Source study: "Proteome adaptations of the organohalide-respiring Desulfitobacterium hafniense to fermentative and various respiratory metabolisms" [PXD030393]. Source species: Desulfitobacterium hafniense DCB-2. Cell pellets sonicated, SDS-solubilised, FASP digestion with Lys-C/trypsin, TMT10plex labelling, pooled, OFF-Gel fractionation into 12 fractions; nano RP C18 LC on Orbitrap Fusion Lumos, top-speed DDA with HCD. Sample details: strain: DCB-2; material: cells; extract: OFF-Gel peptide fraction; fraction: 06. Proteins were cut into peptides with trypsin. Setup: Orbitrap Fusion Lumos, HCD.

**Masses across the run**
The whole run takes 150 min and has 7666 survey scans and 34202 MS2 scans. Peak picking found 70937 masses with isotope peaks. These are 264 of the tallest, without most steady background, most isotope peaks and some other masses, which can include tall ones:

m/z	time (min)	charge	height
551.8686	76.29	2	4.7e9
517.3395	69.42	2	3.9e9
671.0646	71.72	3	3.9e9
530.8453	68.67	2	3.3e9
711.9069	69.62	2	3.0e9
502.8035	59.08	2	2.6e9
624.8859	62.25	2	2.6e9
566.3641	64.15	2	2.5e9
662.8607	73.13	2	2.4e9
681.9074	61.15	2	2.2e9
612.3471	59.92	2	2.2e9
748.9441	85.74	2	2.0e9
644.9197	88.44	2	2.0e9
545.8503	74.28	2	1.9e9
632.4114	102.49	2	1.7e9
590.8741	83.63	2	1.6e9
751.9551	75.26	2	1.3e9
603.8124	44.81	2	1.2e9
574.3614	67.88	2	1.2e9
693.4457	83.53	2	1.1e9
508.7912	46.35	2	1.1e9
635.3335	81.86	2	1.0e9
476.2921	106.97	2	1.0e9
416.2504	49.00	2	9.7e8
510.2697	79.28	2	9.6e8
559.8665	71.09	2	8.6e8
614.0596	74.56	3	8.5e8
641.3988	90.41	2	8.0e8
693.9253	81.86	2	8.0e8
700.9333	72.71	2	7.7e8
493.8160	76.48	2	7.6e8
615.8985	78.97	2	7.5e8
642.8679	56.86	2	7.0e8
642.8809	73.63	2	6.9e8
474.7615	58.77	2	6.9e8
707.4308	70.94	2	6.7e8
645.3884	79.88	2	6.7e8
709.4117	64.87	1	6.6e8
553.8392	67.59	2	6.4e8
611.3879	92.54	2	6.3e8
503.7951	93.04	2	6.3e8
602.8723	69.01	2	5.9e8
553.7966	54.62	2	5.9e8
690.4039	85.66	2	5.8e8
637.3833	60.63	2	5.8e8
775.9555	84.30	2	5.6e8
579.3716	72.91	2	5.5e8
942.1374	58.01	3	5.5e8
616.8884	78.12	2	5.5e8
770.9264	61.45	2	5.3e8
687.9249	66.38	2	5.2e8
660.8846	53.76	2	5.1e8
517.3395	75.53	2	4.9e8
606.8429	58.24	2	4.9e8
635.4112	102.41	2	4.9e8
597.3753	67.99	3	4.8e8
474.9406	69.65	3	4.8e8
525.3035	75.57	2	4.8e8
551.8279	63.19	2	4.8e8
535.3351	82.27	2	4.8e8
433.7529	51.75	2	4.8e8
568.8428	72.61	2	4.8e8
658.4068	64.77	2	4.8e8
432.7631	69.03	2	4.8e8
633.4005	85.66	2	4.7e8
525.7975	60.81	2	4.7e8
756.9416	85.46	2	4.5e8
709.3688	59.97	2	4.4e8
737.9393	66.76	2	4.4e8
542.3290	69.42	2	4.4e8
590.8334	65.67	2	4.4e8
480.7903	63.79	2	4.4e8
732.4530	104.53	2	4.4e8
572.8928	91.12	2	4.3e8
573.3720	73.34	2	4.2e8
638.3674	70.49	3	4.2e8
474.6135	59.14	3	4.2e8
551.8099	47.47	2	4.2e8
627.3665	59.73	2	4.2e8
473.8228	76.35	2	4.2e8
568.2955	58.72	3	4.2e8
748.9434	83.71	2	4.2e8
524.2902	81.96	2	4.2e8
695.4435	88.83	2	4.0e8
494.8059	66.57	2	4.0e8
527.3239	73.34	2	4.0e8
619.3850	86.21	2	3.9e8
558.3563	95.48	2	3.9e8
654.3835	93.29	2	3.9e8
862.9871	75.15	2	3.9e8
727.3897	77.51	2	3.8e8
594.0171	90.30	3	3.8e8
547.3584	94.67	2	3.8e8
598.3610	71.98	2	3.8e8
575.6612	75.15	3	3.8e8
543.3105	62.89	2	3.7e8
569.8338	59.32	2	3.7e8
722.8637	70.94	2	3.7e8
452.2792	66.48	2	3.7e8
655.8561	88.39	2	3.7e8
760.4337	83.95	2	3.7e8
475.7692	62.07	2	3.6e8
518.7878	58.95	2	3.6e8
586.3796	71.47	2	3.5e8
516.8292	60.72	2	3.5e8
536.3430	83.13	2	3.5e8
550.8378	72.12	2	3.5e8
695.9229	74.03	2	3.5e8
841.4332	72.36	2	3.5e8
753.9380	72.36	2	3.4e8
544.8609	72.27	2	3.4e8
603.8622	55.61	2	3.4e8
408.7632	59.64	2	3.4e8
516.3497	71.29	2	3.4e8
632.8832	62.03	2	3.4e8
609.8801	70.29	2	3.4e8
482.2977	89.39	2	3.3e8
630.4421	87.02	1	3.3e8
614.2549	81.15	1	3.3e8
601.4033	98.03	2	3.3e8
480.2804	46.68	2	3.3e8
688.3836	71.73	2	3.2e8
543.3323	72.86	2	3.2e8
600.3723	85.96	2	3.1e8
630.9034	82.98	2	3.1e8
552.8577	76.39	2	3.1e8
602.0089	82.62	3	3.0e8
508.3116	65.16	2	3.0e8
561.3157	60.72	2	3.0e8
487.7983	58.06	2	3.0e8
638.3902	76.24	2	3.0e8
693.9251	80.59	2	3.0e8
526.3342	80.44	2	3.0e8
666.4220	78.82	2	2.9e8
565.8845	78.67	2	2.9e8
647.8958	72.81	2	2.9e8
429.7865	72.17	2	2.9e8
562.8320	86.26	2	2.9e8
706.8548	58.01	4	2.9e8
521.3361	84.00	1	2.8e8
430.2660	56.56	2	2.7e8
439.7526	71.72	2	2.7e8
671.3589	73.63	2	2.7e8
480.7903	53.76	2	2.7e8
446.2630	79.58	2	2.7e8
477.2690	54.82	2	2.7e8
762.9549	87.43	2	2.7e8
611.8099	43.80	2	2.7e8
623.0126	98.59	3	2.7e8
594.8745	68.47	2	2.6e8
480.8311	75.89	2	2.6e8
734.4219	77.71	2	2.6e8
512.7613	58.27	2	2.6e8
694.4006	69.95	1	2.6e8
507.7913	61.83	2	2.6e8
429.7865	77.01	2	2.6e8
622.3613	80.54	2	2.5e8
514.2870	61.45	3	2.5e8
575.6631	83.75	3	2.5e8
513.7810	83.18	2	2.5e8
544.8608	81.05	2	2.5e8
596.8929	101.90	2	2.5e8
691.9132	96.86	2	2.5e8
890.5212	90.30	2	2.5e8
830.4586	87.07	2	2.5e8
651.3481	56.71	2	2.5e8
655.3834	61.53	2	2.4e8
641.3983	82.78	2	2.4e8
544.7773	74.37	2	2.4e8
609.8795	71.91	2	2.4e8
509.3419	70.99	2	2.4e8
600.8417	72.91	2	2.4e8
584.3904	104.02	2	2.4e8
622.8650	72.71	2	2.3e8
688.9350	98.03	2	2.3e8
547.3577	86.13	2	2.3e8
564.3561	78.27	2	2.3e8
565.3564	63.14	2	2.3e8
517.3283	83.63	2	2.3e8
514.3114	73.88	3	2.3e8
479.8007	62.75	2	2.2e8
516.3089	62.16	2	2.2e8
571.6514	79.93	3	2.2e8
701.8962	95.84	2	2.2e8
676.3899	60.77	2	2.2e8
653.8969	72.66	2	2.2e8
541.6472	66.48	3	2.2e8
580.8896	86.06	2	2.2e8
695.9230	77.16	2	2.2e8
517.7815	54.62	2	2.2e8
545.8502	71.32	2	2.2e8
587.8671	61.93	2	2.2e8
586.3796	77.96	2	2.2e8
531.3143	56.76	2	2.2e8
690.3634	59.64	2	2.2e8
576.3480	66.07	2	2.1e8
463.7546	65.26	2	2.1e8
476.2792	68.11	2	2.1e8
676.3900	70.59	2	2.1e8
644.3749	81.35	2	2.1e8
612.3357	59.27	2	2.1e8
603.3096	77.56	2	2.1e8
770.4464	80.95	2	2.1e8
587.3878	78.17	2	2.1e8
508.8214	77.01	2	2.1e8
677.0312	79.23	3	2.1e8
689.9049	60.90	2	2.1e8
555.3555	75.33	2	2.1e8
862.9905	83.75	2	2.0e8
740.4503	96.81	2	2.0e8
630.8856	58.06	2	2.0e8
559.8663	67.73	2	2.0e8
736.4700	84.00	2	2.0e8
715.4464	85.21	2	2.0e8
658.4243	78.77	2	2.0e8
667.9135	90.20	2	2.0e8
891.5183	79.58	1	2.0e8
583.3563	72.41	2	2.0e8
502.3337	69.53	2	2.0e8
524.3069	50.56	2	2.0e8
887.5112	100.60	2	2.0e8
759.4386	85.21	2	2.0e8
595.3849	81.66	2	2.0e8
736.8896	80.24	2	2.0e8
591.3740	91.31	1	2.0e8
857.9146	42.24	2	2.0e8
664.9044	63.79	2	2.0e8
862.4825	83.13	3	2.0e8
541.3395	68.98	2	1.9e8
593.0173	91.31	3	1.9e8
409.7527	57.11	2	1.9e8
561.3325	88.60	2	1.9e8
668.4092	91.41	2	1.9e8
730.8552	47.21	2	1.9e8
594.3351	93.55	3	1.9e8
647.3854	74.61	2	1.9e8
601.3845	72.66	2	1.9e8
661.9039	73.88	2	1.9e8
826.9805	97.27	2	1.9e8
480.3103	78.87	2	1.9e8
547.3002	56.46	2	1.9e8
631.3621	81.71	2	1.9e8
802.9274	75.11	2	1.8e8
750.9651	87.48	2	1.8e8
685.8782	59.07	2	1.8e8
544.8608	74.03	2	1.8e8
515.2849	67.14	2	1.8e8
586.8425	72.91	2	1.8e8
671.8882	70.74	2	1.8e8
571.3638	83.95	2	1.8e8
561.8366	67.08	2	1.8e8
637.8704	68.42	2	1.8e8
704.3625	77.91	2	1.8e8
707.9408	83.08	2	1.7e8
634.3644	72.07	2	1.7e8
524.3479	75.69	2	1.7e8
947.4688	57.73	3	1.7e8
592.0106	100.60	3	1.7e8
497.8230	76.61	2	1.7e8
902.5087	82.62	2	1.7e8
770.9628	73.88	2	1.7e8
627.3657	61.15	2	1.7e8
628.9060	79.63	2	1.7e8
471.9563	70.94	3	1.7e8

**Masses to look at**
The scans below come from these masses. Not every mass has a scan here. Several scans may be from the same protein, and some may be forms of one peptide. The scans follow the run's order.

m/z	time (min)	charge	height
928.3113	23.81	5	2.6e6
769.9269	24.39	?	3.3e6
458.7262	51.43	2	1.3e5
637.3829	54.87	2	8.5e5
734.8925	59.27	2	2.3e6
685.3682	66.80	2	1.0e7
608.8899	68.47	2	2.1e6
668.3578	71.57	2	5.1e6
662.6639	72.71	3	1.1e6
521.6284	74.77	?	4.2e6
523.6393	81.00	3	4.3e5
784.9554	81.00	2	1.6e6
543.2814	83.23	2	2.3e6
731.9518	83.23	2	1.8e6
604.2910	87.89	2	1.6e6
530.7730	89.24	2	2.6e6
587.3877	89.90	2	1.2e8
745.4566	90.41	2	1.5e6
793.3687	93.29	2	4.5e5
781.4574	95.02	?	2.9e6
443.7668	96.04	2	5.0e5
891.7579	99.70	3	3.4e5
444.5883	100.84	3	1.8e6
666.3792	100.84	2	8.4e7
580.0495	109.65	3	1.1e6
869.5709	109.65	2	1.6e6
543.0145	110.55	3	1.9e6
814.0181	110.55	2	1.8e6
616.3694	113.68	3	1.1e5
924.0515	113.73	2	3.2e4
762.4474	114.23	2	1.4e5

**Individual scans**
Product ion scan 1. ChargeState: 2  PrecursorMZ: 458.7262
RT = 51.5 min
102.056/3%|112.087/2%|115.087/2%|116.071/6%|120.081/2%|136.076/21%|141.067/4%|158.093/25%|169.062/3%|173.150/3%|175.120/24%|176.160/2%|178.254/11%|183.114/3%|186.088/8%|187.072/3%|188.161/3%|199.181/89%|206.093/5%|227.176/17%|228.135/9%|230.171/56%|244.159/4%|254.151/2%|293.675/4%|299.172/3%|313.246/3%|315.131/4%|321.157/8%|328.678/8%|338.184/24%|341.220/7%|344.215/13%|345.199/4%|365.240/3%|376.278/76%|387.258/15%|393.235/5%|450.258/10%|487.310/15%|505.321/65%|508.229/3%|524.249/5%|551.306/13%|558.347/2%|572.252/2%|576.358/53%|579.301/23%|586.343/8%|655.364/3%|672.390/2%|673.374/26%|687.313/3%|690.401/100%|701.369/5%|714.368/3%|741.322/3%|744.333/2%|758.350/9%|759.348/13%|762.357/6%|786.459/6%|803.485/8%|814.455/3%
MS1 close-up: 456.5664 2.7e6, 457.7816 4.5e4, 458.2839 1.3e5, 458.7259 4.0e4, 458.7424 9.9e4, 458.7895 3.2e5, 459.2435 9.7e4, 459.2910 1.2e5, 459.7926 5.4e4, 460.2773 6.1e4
Ranking: unassigned

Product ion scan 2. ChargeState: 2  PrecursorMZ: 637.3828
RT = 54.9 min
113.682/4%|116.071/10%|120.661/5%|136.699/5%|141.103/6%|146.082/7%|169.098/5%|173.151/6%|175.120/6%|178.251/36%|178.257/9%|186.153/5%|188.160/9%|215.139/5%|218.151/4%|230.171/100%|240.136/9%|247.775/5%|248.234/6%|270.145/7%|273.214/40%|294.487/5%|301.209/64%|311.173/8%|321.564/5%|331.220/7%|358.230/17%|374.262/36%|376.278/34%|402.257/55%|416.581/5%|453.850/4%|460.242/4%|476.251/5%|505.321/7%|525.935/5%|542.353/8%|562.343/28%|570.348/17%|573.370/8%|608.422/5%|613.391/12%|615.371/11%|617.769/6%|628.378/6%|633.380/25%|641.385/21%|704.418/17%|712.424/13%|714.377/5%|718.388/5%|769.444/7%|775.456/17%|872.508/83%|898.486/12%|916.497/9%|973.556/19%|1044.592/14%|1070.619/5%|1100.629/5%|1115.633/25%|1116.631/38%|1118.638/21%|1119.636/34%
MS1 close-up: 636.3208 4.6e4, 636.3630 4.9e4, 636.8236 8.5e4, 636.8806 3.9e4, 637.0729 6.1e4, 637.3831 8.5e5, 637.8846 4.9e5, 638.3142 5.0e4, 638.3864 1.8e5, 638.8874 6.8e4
Ranking:
- (tmt)-ATPAAAGEK(tmt) [near certain, 99%]
Source protein: N-acetylmuramoyl-L-alanine amidase (Dhaf_2674, B8FW88)
Matched peaks: 141.103 internal PA-CO; 169.098 internal PA; 230.171 cleaved tag; 240.136 internal PAA; 270.145 internal TPA; 273.214 a_1; 301.209 b_1; 311.173 internal PAAA; 374.262 a_2; 376.278 y_1; 402.257 b_2; 505.321 y_2; 542.353 a_4; 562.343 y_3; 570.348 b_4; 613.391 a_5; 615.371 y_4-H2O; 628.378 precursor-H2O 2+; 633.380 y_4; 641.385 b_5; 704.418 y_5; 712.424 b_6; 769.444 b_7; 775.456 y_6; 872.508 y_7; 898.486 b_8; 973.556 y_8

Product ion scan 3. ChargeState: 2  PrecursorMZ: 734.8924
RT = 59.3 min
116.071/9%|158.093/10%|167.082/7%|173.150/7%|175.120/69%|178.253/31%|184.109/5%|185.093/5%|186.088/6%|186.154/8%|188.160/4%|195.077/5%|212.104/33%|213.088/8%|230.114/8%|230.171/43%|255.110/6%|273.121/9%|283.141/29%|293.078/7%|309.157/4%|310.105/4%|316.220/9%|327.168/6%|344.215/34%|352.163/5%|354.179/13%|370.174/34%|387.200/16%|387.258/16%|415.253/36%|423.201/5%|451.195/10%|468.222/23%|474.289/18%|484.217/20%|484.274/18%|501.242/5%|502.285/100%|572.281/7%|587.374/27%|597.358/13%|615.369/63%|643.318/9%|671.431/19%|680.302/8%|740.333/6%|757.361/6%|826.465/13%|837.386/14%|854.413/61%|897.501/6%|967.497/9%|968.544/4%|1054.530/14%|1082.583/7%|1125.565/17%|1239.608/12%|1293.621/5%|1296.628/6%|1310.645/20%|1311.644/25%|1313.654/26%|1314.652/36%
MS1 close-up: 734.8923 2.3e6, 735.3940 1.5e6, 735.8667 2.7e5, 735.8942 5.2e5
Ranking:
- (tmt)-NASIPNAANPDR [near certain, 99%]
Source protein: Uncharacterized protein (Dhaf_0649, B8FVS8)
Matched peaks: 158.093 y_1-NH3; 175.120 y_1; 184.109 internal PN-CO; 185.093 internal PD-CO; 186.088 internal NA; 212.104 internal PN; 213.088 internal PD; 230.171 cleaved tag; 273.121 y_2-NH3; 283.141 internal PNA; 316.220 a_1; 344.215 b_1; 354.179 internal PNAA; 370.174 y_3-NH3; 387.200 y_3; 387.258 a_2; 415.253 b_2; 468.222 internal PNAAN; 474.289 a_3; 484.217 y_4-NH3; 484.274 b_3-H2O; 501.242 y_4; 502.285 b_3; 572.281 y_5; 587.374 a_4; 597.358 b_4-H2O; 615.369 b_4; 643.318 y_6; 740.333 y_7-NH3; 757.361 y_7; 826.465 b_6; 837.386 y_8-NH3; 854.413 y_8; 897.501 b_7; 967.497 y_9; 968.544 b_8; 1054.530 y_10; 1082.583 b_9; 1125.565 y_11

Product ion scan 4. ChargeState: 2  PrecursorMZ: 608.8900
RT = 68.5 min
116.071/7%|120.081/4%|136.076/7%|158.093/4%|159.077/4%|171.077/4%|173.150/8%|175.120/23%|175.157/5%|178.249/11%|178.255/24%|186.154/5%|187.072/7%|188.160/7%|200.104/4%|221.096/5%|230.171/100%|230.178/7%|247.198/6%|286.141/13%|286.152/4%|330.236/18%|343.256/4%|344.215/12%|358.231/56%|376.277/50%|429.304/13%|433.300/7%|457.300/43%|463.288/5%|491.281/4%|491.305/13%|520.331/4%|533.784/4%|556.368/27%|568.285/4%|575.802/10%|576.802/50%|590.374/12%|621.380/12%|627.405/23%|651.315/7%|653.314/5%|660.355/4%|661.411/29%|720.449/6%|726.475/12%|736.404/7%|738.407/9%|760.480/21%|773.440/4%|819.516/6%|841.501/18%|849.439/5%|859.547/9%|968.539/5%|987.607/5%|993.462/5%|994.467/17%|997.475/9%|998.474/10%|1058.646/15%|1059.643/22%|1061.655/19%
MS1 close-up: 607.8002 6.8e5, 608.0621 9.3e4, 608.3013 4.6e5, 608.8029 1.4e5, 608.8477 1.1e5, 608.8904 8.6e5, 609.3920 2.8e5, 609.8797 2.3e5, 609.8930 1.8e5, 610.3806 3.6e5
Ranking:
- (tmt)-QVVAVDK(tmt) [near certain, 99%]
Source protein: 2-oxoacid dehydrogenase acyltransferase catalytic domain-containing protein (Dhaf_0871, B8FX48)
Matched peaks: 230.171 cleaved tag; 286.141 internal AVD; 330.236 a_1; 358.231 b_1; 376.277 y_1; 429.304 a_2; 457.300 b_2; 491.305 y_2; 556.368 b_3; 590.374 y_3; 627.405 b_4; 661.411 y_4; 726.475 b_5; 760.480 y_5; 841.501 b_6; 859.547 y_6

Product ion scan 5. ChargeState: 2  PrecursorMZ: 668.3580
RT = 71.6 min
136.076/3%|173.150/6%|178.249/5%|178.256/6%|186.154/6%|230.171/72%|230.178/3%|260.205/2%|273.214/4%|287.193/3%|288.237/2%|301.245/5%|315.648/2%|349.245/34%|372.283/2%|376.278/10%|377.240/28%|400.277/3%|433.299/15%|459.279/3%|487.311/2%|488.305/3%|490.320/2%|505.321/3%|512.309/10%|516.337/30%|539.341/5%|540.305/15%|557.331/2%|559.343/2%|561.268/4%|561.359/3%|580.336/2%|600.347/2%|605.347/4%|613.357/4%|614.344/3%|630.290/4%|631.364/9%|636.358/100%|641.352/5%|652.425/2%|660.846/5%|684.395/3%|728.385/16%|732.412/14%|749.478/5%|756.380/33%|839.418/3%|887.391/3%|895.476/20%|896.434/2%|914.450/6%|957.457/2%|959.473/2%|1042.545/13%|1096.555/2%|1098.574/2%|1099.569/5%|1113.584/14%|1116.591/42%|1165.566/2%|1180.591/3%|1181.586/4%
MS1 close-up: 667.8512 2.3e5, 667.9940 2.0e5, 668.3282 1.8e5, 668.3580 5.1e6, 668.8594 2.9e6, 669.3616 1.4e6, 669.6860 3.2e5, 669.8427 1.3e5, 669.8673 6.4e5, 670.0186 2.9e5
Ranking:
- (tmt)-FYTDM(ox)GK(tmt) [near certain, 99%]
Source protein: Glycolate oxidase iron-sulfur subunit (Dhaf_4517, B8FWM0)
Matched peaks: 136.076 imm(Y); 230.171 cleaved tag; 349.245 a_1; 376.278 y_1; 377.240 b_1; 433.299 y_2; 512.309 a_2; 516.337 y_3-CH4SO; 540.305 b_2; 580.336 y_3; 613.357 a_3; 631.364 y_4-CH4SO; 636.358 precursor-CH4SO 2+; 641.352 b_3; 728.385 a_4; 732.412 y_5-CH4SO; 756.380 b_4; 839.418 b_5-CH4SO; 895.476 y_6-CH4SO; 896.434 b_6-CH4SO; 959.473 y_6

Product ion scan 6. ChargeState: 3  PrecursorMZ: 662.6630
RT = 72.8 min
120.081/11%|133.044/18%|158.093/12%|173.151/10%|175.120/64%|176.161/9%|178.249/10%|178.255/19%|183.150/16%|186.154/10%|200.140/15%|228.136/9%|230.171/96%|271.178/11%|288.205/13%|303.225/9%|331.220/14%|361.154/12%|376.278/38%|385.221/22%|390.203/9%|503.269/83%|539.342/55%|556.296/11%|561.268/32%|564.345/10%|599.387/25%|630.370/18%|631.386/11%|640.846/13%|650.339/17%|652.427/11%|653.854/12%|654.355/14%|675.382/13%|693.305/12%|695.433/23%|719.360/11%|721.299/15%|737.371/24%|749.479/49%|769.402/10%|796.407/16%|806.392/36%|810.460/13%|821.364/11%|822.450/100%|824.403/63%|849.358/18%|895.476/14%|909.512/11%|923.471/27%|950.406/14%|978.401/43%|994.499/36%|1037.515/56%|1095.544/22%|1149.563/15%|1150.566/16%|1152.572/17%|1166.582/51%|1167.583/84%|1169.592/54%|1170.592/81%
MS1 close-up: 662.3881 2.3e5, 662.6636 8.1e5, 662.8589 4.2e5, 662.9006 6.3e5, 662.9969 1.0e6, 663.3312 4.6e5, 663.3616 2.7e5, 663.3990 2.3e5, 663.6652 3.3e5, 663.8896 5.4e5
Ranking:
- (tmt)-C(cam)GNC(cam)QEVC(cam)PIYK(tmt) [near certain, 99%]
Source protein: Glycolate oxidase iron-sulfur subunit (Dhaf_4517, B8FWM0)
Matched peaks: 133.044 imm(C(cam)); 230.171 cleaved tag; 376.278 y_1; 390.203 b_1; 539.342 y_2; 561.268 b_3; 652.427 y_3; 693.305 a_4; 721.299 b_4; 749.479 y_4; 821.364 a_5; 849.358 b_5; 909.512 y_5; 950.406 a_6; 978.401 b_6
Looks chimeric with: (tmt)-TGDFSSVNIR (2+, m/z 662.86): 175.120 y_1; 288.205 y_2; 503.269 b_3; 650.339 b_4; 675.382 y_6; 737.371 b_5; 822.450 y_7; 824.403 b_6; 923.471 b_7; 994.499 y_9; 1037.515 b_8

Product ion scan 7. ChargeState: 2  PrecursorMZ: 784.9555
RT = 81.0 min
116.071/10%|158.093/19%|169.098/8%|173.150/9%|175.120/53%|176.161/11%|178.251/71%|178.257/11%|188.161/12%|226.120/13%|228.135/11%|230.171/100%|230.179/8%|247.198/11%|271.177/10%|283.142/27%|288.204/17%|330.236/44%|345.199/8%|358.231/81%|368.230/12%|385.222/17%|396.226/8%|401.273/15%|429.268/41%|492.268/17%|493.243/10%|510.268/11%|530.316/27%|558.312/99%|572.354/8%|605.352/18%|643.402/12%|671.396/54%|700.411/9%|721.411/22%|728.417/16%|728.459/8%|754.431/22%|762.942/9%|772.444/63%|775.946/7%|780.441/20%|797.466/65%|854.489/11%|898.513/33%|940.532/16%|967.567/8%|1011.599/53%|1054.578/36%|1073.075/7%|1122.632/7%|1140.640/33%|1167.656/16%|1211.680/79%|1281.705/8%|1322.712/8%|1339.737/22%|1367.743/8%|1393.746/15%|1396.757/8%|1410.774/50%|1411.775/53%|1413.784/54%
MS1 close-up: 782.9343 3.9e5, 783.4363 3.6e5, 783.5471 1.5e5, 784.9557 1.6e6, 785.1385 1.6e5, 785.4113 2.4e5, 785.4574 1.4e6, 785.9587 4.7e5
Ranking:
- (tmt)-QAEITPAGGLNLR [near certain, 99%]
Source protein: N-acetylmuramoyl-L-alanine amidase (Dhaf_2674, B8FW88)
Matched peaks: 158.093 y_1-NH3; 169.098 internal PA; 175.120 y_1; 226.120 internal PAG; 228.135 internal LN; 230.171 cleaved tag; 271.177 y_2-NH3; 283.142 internal PAGG; 288.204 y_2; 330.236 a_1; 358.231 b_1; 385.222 y_3-NH3; 396.226 internal PAGGL; 401.273 a_2; 429.268 b_2; 510.268 internal PAGGLN; 530.316 a_3; 558.312 b_3; 572.354 y_5; 643.402 a_4; 671.396 b_4; 700.411 y_7; 754.431 b_5-H2O; 772.444 b_5; 775.946 precursor-H2O 2+; 780.441 y_8-NH3; 797.466 y_8; 898.513 y_9; 940.532 b_7; 1011.599 y_10; 1054.578 b_9; 1122.632 y_11-H2O; 1140.640 y_11; 1167.656 b_10; 1211.680 y_12; 1281.705 b_11

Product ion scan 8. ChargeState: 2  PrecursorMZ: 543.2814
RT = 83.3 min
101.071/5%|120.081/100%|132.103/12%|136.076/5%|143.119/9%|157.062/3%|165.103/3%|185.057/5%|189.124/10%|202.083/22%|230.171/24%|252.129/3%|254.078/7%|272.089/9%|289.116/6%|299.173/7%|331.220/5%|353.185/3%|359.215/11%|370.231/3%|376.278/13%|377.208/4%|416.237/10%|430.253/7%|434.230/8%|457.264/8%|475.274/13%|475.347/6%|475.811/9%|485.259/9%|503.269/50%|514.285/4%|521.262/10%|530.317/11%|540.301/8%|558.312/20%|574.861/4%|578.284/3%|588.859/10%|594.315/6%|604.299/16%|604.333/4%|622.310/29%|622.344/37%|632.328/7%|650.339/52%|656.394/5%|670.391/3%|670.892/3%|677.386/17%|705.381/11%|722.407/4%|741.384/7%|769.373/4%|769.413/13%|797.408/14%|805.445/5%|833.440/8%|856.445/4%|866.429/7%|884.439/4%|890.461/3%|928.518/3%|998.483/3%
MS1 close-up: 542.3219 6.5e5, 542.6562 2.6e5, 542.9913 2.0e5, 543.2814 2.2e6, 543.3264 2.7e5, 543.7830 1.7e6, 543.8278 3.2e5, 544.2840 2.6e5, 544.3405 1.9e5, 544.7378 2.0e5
Ranking:
- (tmt)-M(ox)GSTFQGL [near certain, 99%]
Source protein: Glycolate oxidase iron-sulfur subunit (Dhaf_4517, B8FWM0)
Matched peaks: 101.071 imm(Q); 120.081 imm(F); 132.103 y_1; 189.124 y_2; 230.171 cleaved tag; 299.173 y_3-H2O; 370.231 b_2-CH4SO; 377.208 b_1; 434.230 b_2; 457.264 b_3-CH4SO; 521.262 b_3; 558.312 b_4-CH4SO; 594.315 a_4; 604.299 b_4-H2O; 622.310 b_4; 705.381 b_5-CH4SO; 741.384 a_5; 769.373 b_5; 833.440 b_6-CH4SO; 890.461 b_7-CH4SO

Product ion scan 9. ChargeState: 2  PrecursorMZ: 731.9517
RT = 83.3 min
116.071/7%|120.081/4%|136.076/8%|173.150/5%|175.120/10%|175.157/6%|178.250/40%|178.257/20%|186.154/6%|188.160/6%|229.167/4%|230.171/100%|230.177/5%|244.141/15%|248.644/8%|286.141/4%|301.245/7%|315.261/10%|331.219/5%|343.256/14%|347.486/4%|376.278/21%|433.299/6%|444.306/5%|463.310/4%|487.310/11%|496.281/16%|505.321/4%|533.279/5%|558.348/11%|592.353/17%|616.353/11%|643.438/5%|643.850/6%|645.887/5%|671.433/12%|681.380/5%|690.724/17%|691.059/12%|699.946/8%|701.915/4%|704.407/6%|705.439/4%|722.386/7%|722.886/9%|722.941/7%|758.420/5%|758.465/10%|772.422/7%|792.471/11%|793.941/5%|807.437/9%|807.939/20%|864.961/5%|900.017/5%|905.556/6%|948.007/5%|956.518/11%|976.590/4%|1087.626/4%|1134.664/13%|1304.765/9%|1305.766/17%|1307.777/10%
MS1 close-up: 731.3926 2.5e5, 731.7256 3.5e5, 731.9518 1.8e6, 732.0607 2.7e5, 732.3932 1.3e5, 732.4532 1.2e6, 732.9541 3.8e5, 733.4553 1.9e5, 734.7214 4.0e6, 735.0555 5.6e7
Ranking:
- (tmt)-VGTALSISEK(tmt) [near certain, 99%]
Source protein: N-acetylmuramoyl-L-alanine amidase (Dhaf_2674, B8FW88)
Matched peaks: 230.171 cleaved tag; 301.245 a_1; 376.278 y_1; 487.310 b_3; 505.321 y_2; 558.348 b_4; 592.353 y_3; 643.438 a_5; 671.433 b_5; 705.439 y_4; 722.941 precursor-H2O 2+; 758.465 b_6; 792.471 y_5; 905.556 y_6; 976.590 y_7; 1087.626 b_9; 1134.664 y_9

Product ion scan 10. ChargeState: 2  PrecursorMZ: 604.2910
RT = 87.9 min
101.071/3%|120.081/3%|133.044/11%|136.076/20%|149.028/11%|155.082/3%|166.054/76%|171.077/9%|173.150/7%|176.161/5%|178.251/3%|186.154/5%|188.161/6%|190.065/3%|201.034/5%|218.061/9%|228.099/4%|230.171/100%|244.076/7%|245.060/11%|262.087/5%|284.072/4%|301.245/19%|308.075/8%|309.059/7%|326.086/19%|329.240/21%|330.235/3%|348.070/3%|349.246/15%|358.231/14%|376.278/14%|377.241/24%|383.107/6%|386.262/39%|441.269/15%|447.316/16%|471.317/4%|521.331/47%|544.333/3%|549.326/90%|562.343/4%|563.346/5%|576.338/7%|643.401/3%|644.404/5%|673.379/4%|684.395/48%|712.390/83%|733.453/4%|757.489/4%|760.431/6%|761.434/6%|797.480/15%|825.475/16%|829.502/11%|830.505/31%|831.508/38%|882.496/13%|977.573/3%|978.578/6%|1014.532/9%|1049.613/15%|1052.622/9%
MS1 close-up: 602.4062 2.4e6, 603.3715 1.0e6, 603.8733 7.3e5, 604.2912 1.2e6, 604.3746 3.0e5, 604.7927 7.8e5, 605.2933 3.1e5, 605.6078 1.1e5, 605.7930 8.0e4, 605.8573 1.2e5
Ranking:
- (tmt)-VGYYIGC(cam)M(ox) [near certain, 99%]
Source protein: Glycolate oxidase iron-sulfur subunit (Dhaf_4517, B8FWM0)
Matched peaks: 133.044 imm(C(cam)); 136.076 imm(Y); 166.054 y_1; 190.065 internal GC(cam)-CO; 218.061 internal GC(cam); 230.171 cleaved tag; 262.087 y_2-CH4SO; 301.245 a_1; 308.075 y_2-H2O; 326.086 y_2; 329.240 b_1; 383.107 y_3; 386.262 b_2; 521.331 a_3; 549.326 b_3; 684.395 a_4; 712.390 b_4; 797.480 a_5; 825.475 b_5; 882.496 b_6

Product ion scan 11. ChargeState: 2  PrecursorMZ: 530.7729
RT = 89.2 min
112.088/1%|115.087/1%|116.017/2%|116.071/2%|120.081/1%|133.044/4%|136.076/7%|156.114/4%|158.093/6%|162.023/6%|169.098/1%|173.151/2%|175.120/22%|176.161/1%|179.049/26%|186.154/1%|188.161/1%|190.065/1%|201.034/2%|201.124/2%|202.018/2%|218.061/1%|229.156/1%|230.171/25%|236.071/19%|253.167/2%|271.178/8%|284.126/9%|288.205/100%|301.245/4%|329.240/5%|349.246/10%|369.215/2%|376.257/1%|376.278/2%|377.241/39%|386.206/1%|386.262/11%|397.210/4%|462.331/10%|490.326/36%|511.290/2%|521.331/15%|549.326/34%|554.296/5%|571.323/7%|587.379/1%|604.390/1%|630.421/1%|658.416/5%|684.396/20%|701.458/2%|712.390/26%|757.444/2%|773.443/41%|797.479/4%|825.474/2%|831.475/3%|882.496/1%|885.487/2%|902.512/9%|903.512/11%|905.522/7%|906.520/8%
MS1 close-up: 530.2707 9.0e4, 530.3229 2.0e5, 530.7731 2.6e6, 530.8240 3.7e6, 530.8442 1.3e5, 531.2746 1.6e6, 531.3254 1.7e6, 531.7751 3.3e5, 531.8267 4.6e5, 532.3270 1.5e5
Relative to scan 10, this peptide measures about 147.04 Da lighter. Recurring here: scan 10's b_1, b_2, b_3, b_4, b_5 and b_6. Shifted by that mass: scan 10's y_2 to 179.049 (y_1 here), y_3 to 236.071 (y_2 here).
Ranking:
- (tmt)-VGYYIGC(cam) [near certain, 98%]
Source protein: Glycolate oxidase iron-sulfur subunit (Dhaf_4517, B8FWM0)
Matched peaks: 133.044 imm(C(cam)); 136.076 imm(Y); 179.049 y_1; 218.061 y_2-H2O; 230.171 cleaved tag; 236.071 y_2; 301.245 a_1; 329.240 b_1; 386.262 b_2; 521.331 a_3; 549.326 b_3; 684.396 a_4; 712.390 b_4; 797.479 a_5; 825.474 b_5; 882.496 b_6

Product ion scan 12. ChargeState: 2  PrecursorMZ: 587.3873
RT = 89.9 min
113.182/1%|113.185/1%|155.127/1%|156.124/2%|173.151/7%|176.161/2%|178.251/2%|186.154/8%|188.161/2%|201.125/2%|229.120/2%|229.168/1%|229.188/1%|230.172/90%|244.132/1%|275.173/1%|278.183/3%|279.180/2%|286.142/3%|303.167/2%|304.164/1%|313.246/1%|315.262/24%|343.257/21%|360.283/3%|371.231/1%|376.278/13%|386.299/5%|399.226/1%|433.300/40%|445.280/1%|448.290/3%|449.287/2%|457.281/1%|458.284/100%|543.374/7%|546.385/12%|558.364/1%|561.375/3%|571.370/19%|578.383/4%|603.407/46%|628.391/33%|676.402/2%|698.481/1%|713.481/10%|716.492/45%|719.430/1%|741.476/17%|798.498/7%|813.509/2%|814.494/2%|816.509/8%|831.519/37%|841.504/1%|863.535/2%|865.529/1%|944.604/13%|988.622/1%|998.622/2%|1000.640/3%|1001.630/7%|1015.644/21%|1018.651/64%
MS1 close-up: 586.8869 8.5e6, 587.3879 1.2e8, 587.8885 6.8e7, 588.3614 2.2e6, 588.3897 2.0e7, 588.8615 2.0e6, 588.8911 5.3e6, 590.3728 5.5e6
Ranking:
- (tmt)-IDIGIGK(tmt) [very likely, 90%]
- (tmt)-LDLGIGK(tmt) [long shot, 5%]
I/L variants: identical fragment masses.
Source protein: Glycolate oxidase iron-sulfur subunit (Dhaf_4517, B8FWM0)
Matched peaks (top candidate): 201.125 internal DI-CO; 229.120 internal DI; 230.172 cleaved tag; 286.142 internal DIG; 315.262 a_1; 343.257 b_1; 376.278 y_1; 399.226 internal DIGI; 433.300 y_2; 458.284 b_2; 543.374 a_3; 546.385 y_3; 571.370 b_3; 578.383 precursor-H2O 2+; 603.407 y_4; 628.391 b_4; 713.481 a_5; 716.492 y_5; 741.476 b_5; 798.498 b_6; 813.509 y_6-H2O; 814.494 y_6-NH3; 831.519 y_6

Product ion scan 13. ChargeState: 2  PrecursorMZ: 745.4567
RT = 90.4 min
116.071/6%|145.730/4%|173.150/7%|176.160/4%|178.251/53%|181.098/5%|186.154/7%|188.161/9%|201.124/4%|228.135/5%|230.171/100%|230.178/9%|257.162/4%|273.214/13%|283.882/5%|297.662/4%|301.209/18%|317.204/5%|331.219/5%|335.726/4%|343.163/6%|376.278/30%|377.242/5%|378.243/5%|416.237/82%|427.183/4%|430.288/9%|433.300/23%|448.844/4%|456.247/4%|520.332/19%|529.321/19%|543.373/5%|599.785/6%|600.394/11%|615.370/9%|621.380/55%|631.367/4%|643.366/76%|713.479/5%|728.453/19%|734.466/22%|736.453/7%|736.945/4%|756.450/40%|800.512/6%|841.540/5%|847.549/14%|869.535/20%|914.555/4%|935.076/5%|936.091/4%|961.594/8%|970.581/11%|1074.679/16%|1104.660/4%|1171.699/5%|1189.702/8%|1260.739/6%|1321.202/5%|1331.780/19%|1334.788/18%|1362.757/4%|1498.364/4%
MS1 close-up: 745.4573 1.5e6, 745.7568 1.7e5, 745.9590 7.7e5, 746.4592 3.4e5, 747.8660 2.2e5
Ranking:
- (tmt)-ADLNLITSGK(tmt) [near certain, 99%]
Source protein: Uncharacterized protein (Dhaf_4816, B8FZ59)
Matched peaks: 228.135 internal LN; 230.171 cleaved tag; 273.214 a_1; 301.209 b_1; 343.163 internal DLN; 376.278 y_1; 416.237 b_2; 433.300 y_2; 456.247 internal DLNL; 520.332 y_3; 529.321 b_3; 615.370 a_4; 621.380 y_4; 643.366 b_4; 728.453 a_5; 734.466 y_5; 736.453 precursor-H2O 2+; 736.945 precursor-NH3 2+; 756.450 b_5; 841.540 a_6; 847.549 y_6; 869.535 b_6; 961.594 y_7; 970.581 b_7; 1074.679 y_8; 1171.699 y_9-H2O; 1189.702 y_9

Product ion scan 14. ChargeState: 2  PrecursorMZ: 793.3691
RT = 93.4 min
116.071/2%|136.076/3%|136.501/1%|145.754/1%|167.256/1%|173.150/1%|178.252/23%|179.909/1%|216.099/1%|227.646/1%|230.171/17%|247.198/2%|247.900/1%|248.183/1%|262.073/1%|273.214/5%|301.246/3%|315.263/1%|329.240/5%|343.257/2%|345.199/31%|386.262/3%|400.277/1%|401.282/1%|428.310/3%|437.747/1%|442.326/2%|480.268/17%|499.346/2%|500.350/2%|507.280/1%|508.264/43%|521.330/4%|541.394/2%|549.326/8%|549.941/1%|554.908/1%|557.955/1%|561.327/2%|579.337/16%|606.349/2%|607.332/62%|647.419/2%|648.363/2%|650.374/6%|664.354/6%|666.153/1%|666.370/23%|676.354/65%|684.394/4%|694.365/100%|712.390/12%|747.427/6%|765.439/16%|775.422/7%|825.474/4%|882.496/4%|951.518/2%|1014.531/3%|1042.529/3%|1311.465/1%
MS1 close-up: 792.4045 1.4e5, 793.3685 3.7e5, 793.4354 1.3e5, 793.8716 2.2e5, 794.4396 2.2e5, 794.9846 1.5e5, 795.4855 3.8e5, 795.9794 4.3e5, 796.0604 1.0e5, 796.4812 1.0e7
Compared with scan 10, this peptide measures about 378.16 Da heavier. Shared peaks include scan 10's b_1, b_2, b_3, b_4, b_5 and b_6.
Ranking:
- (tmt)-VGYYIGC(cam)M(ox)TNY [likely, 75%]
Source protein: Glycolate oxidase iron-sulfur subunit (Dhaf_4517, B8FWM0), if the peptide is right
Matched peaks: 136.076 imm(Y); 230.171 cleaved tag; 301.246 a_1; 329.240 b_1; 386.262 b_2; 521.330 a_3; 549.326 b_3; 684.394 a_4; 712.390 b_4; 825.474 b_5; 882.496 b_6; 1014.531 a_7; 1042.529 b_7

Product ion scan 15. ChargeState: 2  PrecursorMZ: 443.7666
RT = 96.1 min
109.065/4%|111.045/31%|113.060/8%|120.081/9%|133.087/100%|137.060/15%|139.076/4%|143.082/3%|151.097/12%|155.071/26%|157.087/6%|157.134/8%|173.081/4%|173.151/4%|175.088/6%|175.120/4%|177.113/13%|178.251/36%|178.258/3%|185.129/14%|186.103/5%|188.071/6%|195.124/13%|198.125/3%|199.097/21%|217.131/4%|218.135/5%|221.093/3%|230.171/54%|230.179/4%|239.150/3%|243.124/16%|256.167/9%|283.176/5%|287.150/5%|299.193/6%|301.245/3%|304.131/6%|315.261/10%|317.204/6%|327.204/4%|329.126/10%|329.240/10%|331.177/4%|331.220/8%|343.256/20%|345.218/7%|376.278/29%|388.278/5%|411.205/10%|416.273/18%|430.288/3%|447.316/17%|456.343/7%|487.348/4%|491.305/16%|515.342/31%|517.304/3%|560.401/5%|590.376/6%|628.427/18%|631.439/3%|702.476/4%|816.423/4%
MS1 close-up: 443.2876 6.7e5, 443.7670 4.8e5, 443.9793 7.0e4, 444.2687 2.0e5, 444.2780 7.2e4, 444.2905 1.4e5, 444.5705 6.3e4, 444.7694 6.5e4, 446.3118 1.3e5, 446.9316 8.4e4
Ranking: unknown

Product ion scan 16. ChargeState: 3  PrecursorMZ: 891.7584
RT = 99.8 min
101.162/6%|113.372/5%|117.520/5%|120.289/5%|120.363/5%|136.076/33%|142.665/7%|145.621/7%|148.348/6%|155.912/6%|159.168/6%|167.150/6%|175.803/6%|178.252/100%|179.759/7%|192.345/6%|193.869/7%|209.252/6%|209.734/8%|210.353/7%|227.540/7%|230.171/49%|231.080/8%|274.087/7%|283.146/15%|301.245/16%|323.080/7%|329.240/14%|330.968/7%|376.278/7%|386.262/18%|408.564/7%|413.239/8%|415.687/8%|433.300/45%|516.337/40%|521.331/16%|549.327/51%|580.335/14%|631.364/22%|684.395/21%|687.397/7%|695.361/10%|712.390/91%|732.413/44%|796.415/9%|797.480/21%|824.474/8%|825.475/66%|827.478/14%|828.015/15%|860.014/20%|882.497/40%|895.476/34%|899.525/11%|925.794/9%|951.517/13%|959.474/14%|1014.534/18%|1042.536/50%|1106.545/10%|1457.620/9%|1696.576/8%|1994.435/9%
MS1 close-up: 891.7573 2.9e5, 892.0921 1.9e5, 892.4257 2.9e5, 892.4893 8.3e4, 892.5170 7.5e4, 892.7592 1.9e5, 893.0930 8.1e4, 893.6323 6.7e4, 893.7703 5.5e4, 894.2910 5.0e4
Compared with scan 5, this peptide measures about 1337.55 Da heavier. Recurring here: scan 5's y_1, y_2, y_3 and y_6.
Ranking:
- (tmt)-VGYYIGC(cam)M(ox)TNYFYTDM(ox)GK(tmt) [near certain, 99%]
Source protein: Glycolate oxidase iron-sulfur subunit (Dhaf_4517, B8FWM0)
Matched peaks: 136.076 imm(Y); 230.171 cleaved tag; 301.245 a_1; 329.240 b_1; 376.278 y_1; 386.262 b_2; 433.300 y_2; 516.337 y_3-CH4SO; 521.331 a_3; 549.327 b_3; 580.335 y_3; 631.364 y_4-CH4SO; 684.395 a_4; 695.361 y_4; 712.390 b_4; 732.413 y_5-CH4SO; 796.415 y_5; 797.480 a_5; 825.475 b_5; 882.497 b_6; 895.476 y_6-CH4SO; 959.474 y_6; 1014.534 a_7; 1042.536 b_7; 1106.545 y_7

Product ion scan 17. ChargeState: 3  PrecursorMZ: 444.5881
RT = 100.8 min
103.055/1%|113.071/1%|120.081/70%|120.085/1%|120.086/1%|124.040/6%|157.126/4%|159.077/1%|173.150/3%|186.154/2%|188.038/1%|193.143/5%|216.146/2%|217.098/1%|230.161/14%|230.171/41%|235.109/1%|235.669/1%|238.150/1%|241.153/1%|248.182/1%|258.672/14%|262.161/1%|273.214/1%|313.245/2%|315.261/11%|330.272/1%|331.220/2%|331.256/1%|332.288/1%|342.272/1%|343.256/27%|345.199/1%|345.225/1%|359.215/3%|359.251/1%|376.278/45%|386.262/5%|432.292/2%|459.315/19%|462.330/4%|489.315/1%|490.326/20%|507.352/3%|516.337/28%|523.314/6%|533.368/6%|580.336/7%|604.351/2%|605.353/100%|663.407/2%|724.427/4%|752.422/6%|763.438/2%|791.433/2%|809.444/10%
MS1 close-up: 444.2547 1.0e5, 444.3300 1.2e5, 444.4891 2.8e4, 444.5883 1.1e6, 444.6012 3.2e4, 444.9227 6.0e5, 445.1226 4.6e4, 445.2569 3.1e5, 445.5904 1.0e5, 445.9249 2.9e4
Ranking:
- (tmt)-LFDFGM(ox)K(tmt) [near certain, 99%]
Source protein: Glycolate oxidase iron-sulfur subunit (Dhaf_4517, B8FWM0)
Matched peaks: 120.081 imm(F); 230.161 y_2-CH4SO 2+; 230.171 cleaved tag; 262.161 y_2 2+; 315.261 a_1; 343.256 b_1; 359.251 y_1-NH3; 376.278 y_1; 459.315 y_2-CH4SO; 462.330 a_2; 490.326 b_2; 516.337 y_3-CH4SO; 523.314 y_2; 580.336 y_3; 605.353 b_3; 663.407 y_4-CH4SO; 724.427 a_4; 752.422 b_4; 791.433 b_5-H2O; 809.444 b_5

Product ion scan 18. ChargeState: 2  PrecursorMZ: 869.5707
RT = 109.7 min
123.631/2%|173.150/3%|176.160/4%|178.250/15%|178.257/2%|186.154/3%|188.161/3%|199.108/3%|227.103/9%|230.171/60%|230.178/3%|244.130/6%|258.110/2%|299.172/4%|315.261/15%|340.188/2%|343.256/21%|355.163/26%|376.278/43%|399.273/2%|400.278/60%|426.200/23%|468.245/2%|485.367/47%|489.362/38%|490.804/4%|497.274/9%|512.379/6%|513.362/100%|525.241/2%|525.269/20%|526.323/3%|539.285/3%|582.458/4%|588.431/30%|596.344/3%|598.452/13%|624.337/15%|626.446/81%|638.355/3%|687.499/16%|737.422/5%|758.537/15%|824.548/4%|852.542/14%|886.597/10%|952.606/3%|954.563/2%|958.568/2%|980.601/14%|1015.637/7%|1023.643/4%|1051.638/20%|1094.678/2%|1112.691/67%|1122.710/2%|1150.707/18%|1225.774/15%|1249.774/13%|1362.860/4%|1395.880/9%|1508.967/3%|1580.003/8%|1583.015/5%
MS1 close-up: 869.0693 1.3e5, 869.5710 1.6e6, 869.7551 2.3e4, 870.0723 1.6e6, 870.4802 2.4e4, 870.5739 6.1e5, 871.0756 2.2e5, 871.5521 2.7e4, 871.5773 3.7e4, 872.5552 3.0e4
Ranking:
- (tmt)-LGILPEQAVVIK(tmt) [near certain, 99%]
Source protein: Phosphoglucomutase (Dhaf_2815, B8FXC0)
Matched peaks: 199.108 internal PE-CO; 227.103 internal PE; 230.171 cleaved tag; 258.110 internal EQ; 299.172 internal QAV; 315.261 a_1; 340.188 internal LPE; 343.256 b_1; 355.163 internal PEQ; 376.278 y_1; 400.278 b_2; 426.200 internal PEQA; 468.245 internal LPEQ; 485.367 a_3; 489.362 y_2; 513.362 b_3; 525.269 internal PEQAV; 588.431 y_3; 598.452 a_4; 624.337 internal PEQAVV; 626.446 b_4; 687.499 y_4; 758.537 y_5; 824.548 a_6; 852.542 b_6; 886.597 y_6; 952.606 a_7; 980.601 b_7; 1015.637 y_7; 1023.643 a_8; 1051.638 b_8; 1094.678 y_8-H2O; 1112.691 y_8; 1122.710 a_9; 1150.707 b_9; 1225.774 y_9; 1249.774 b_10; 1362.860 b_11; 1395.880 y_11

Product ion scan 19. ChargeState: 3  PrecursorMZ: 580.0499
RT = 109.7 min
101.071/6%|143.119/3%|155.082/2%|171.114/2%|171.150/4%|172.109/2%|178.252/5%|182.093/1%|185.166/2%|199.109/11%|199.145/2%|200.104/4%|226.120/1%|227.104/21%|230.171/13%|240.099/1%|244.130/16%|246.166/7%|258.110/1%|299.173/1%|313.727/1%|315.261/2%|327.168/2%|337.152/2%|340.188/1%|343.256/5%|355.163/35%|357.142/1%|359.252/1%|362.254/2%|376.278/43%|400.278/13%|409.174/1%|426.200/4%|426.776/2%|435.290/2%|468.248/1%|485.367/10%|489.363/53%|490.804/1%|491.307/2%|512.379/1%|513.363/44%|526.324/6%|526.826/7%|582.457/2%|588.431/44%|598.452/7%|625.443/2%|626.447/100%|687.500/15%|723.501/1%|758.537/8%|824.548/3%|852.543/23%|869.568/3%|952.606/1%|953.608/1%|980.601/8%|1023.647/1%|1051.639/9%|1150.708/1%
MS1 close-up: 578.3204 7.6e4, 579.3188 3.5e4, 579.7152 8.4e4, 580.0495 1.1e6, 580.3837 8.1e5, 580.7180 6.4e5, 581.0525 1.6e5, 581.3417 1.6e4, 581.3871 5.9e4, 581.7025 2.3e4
The same neutral mass as scan 18, in a different charge state and at about the same time. The peaks in common include scan 18's b_7, b_8, b_9, y_1, y_2, y_3, y_4 and y_5.
Ranking:
- (tmt)-LGILPEQAVVIK(tmt) [near certain, 99%]
Source protein: Phosphoglucomutase (Dhaf_2815, B8FXC0)
Matched peaks: 101.071 imm(Q); 143.119 internal GI-CO; 171.114 internal GI; 171.150 internal VV-CO; 172.109 internal QA-CO; 199.109 internal PE-CO; 199.145 internal VV; 200.104 internal QA; 227.104 internal PE; 230.171 cleaved tag; 240.099 internal EQ-H2O; 258.110 internal EQ; 299.173 internal QAV; 315.261 a_1; 337.152 internal PEQ-H2O; 340.188 internal LPE; 343.256 b_1; 355.163 internal PEQ; 359.252 y_1-NH3; 376.278 y_1; 400.278 b_2; 426.200 internal PEQA; 435.290 y_6-NH3 2+; 468.248 internal LPEQ; 485.367 a_3; 489.363 y_2; 513.363 b_3; 588.431 y_3; 598.452 a_4; 626.447 b_4; 687.500 y_4; 723.501 b_5; 758.537 y_5; 824.548 a_6; 852.543 b_6; 869.568 y_6-NH3; 952.606 a_7; 953.608 a_7 isotope; 980.601 b_7; 1023.647 a_8; 1051.639 b_8; 1150.708 b_9

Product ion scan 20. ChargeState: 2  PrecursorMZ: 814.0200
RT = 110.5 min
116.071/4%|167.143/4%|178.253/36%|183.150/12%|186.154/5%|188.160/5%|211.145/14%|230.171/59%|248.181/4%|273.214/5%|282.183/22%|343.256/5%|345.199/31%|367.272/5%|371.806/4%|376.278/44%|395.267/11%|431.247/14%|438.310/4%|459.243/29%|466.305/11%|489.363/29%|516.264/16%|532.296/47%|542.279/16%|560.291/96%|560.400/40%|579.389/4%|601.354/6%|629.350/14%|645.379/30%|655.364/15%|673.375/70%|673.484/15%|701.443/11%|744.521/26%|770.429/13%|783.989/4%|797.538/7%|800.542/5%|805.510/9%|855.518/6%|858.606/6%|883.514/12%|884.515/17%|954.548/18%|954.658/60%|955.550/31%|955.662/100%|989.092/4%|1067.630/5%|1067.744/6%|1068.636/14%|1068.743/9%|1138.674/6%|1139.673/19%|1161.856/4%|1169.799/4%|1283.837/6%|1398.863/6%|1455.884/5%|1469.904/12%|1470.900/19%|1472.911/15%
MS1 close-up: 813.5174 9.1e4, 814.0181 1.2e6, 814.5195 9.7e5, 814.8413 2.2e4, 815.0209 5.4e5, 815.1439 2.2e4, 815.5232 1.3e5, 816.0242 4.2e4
Ranking:
- (tmt)-DNTLPIALALK(tmt) [near certain, 99%]
Source protein: N-acetylmuramoyl-L-alanine amidase (Dhaf_2674, B8FW88)
Matched peaks: 183.150 internal LP-CO; 211.145 internal LP; 230.171 cleaved tag; 282.183 internal PIA; 345.199 b_1; 376.278 y_1; 395.267 internal LPIA; 431.247 a_2; 459.243 b_2; 466.305 internal PIALA; 489.363 y_2; 532.296 a_3; 542.279 b_3-H2O; 560.291 b_3; 560.400 y_3; 579.389 internal PIALAL; 645.379 a_4; 655.364 b_4-H2O; 673.375 b_4; 673.484 y_4; 744.521 y_5; 770.429 b_5; 805.510 precursor-NH3 2+; 855.518 a_6; 883.514 b_6; 954.548 b_7; 954.658 y_7; 1067.630 b_8; 1067.744 y_8; 1138.674 b_9

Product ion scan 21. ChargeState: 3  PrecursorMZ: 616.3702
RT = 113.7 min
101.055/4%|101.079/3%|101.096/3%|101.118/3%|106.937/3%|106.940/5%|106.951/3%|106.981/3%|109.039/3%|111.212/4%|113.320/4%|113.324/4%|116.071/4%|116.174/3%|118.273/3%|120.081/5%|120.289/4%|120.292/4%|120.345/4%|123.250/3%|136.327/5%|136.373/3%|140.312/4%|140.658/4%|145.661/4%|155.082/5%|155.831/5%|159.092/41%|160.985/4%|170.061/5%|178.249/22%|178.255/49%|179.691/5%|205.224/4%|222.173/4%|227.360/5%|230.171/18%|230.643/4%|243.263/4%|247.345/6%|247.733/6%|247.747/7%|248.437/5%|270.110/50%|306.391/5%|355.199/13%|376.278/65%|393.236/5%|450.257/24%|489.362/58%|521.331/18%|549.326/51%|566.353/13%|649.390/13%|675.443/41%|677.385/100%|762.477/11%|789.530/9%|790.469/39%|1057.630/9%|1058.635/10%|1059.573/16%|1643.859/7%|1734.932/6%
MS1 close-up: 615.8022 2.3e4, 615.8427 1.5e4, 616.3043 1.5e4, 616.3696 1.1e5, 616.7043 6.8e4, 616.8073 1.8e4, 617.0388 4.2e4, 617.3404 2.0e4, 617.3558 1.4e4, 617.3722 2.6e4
Ranking:
- (tmt)-YGVQIPGDIWLK(tmt) [near certain, 99%]
Source protein: Probable D-serine dehydratase (dsdA, Q24WR0)
Matched peaks: 155.082 internal PG; 159.092 imm(W); 230.171 cleaved tag; 270.110 internal PGD; 376.278 y_1; 393.236 b_1; 450.257 b_2; 489.362 y_2; 521.331 a_3; 549.326 b_3; 649.390 a_4; 675.443 y_3; 677.385 b_4; 762.477 a_5; 790.469 b_5; 1057.630 y_7; 1058.635 y_7 isotope; 1059.573 b_8

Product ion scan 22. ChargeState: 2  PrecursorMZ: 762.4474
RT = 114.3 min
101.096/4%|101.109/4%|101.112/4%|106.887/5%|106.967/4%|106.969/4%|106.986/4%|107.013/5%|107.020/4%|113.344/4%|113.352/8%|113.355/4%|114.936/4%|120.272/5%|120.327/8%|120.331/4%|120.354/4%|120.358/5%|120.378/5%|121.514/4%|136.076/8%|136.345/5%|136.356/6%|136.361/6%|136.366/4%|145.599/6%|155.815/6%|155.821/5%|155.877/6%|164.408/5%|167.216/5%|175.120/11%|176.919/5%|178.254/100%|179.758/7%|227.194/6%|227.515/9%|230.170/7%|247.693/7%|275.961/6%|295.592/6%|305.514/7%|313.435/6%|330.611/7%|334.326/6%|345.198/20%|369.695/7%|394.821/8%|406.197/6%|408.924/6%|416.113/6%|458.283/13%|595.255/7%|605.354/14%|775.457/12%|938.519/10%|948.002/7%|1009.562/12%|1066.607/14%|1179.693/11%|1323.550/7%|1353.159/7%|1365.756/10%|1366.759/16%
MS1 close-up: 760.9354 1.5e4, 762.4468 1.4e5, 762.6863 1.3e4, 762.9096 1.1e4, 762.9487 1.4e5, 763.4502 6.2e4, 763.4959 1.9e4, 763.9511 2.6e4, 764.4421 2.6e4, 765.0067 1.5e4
Ranking:
- (tmt)-DLFLGYAVAGLR [near certain, 99%]
Source protein: Probable D-serine dehydratase (dsdA, Q24WR0)
Matched peaks: 136.076 imm(Y); 175.120 y_1; 230.170 cleaved tag; 345.198 b_1; 458.283 b_2; 605.354 b_3; 775.457 b_5; 938.519 b_6; 1009.562 b_7; 1066.607 y_10; 1179.693 y_11

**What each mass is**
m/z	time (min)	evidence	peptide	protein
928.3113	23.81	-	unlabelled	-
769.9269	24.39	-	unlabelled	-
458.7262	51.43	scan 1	unlabelled	-
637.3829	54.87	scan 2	(tmt)-ATPAAAGEK(tmt)	N-acetylmuramoyl-L-alanine amidase (B8FW88)
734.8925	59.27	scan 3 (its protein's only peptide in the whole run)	(tmt)-NASIPNAANPDR	Uncharacterized protein (B8FVS8) (rests on one peptide)
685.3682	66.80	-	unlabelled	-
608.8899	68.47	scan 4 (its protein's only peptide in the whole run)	(tmt)-QVVAVDK(tmt)	2-oxoacid dehydrogenase acyltransferase catalytic domain-containing protein (B8FX48) (rests on one peptide)
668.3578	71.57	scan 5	(tmt)-FYTDM(ox)GK(tmt)	Glycolate oxidase iron-sulfur subunit (B8FWM0)
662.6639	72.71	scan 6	(tmt)-C(cam)GNC(cam)QEVC(cam)PIYK(tmt)	Glycolate oxidase iron-sulfur subunit (B8FWM0)
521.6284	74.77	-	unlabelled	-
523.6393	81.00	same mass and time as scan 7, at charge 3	(tmt)-QAEITPAGGLNLR	N-acetylmuramoyl-L-alanine amidase (B8FW88)
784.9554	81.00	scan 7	(tmt)-QAEITPAGGLNLR	N-acetylmuramoyl-L-alanine amidase (B8FW88)
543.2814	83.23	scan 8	(tmt)-M(ox)GSTFQGL	Glycolate oxidase iron-sulfur subunit (B8FWM0)
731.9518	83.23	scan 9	(tmt)-VGTALSISEK(tmt)	N-acetylmuramoyl-L-alanine amidase (B8FW88)
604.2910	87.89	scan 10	(tmt)-VGYYIGC(cam)M(ox)	Glycolate oxidase iron-sulfur subunit (B8FWM0)
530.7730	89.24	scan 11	(tmt)-VGYYIGC(cam)	Glycolate oxidase iron-sulfur subunit (B8FWM0)
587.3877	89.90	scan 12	(tmt)-IDIGIGK(tmt)	Glycolate oxidase iron-sulfur subunit (B8FWM0)
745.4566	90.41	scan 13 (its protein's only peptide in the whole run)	(tmt)-ADLNLITSGK(tmt)	Uncharacterized protein (B8FZ59) (rests on one peptide)
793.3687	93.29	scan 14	(tmt)-VGYYIGC(cam)M(ox)TNY (uncertain)	Glycolate oxidase iron-sulfur subunit (B8FWM0), if the peptide is right
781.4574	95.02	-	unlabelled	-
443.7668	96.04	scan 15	unlabelled	-
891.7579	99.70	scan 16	(tmt)-VGYYIGC(cam)M(ox)TNYFYTDM(ox)GK(tmt)	Glycolate oxidase iron-sulfur subunit (B8FWM0)
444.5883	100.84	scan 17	(tmt)-LFDFGM(ox)K(tmt)	Glycolate oxidase iron-sulfur subunit (B8FWM0)
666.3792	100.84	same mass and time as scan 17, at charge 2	(tmt)-LFDFGM(ox)K(tmt)	Glycolate oxidase iron-sulfur subunit (B8FWM0)
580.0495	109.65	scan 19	(tmt)-LGILPEQAVVIK(tmt)	Phosphoglucomutase (B8FXC0)
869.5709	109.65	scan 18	(tmt)-LGILPEQAVVIK(tmt)	Phosphoglucomutase (B8FXC0)
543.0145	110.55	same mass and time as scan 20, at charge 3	(tmt)-DNTLPIALALK(tmt)	N-acetylmuramoyl-L-alanine amidase (B8FW88)
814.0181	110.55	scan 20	(tmt)-DNTLPIALALK(tmt)	N-acetylmuramoyl-L-alanine amidase (B8FW88)
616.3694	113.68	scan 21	(tmt)-YGVQIPGDIWLK(tmt)	dsdA
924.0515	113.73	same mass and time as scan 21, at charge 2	(tmt)-YGVQIPGDIWLK(tmt)	dsdA
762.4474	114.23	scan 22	(tmt)-DLFLGYAVAGLR	dsdA

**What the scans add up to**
- Scans 2, 7, 9 and 20: 4 peptides of N-acetylmuramoyl-L-alanine amidase (Dhaf_2674, B8FW88). These scans cover residues 40-49, 323-335, 492-500 and 691-701 of its 860 residues.
- Scans 5, 6, 8, 10, 11, 12, 16 and 17: 8 peptides of Glycolate oxidase iron-sulfur subunit (Dhaf_4517, B8FWM0). These scans cover residues 20-31, 117-131, 147-153 and 182-199 of its 434 residues. Scan 14 may belong here too.
- Scans 21 and 22: 2 peptides of Probable D-serine dehydratase (dsdA, Q24WR0). These scans cover residues 95-106 and 243-254 of its 444 residues.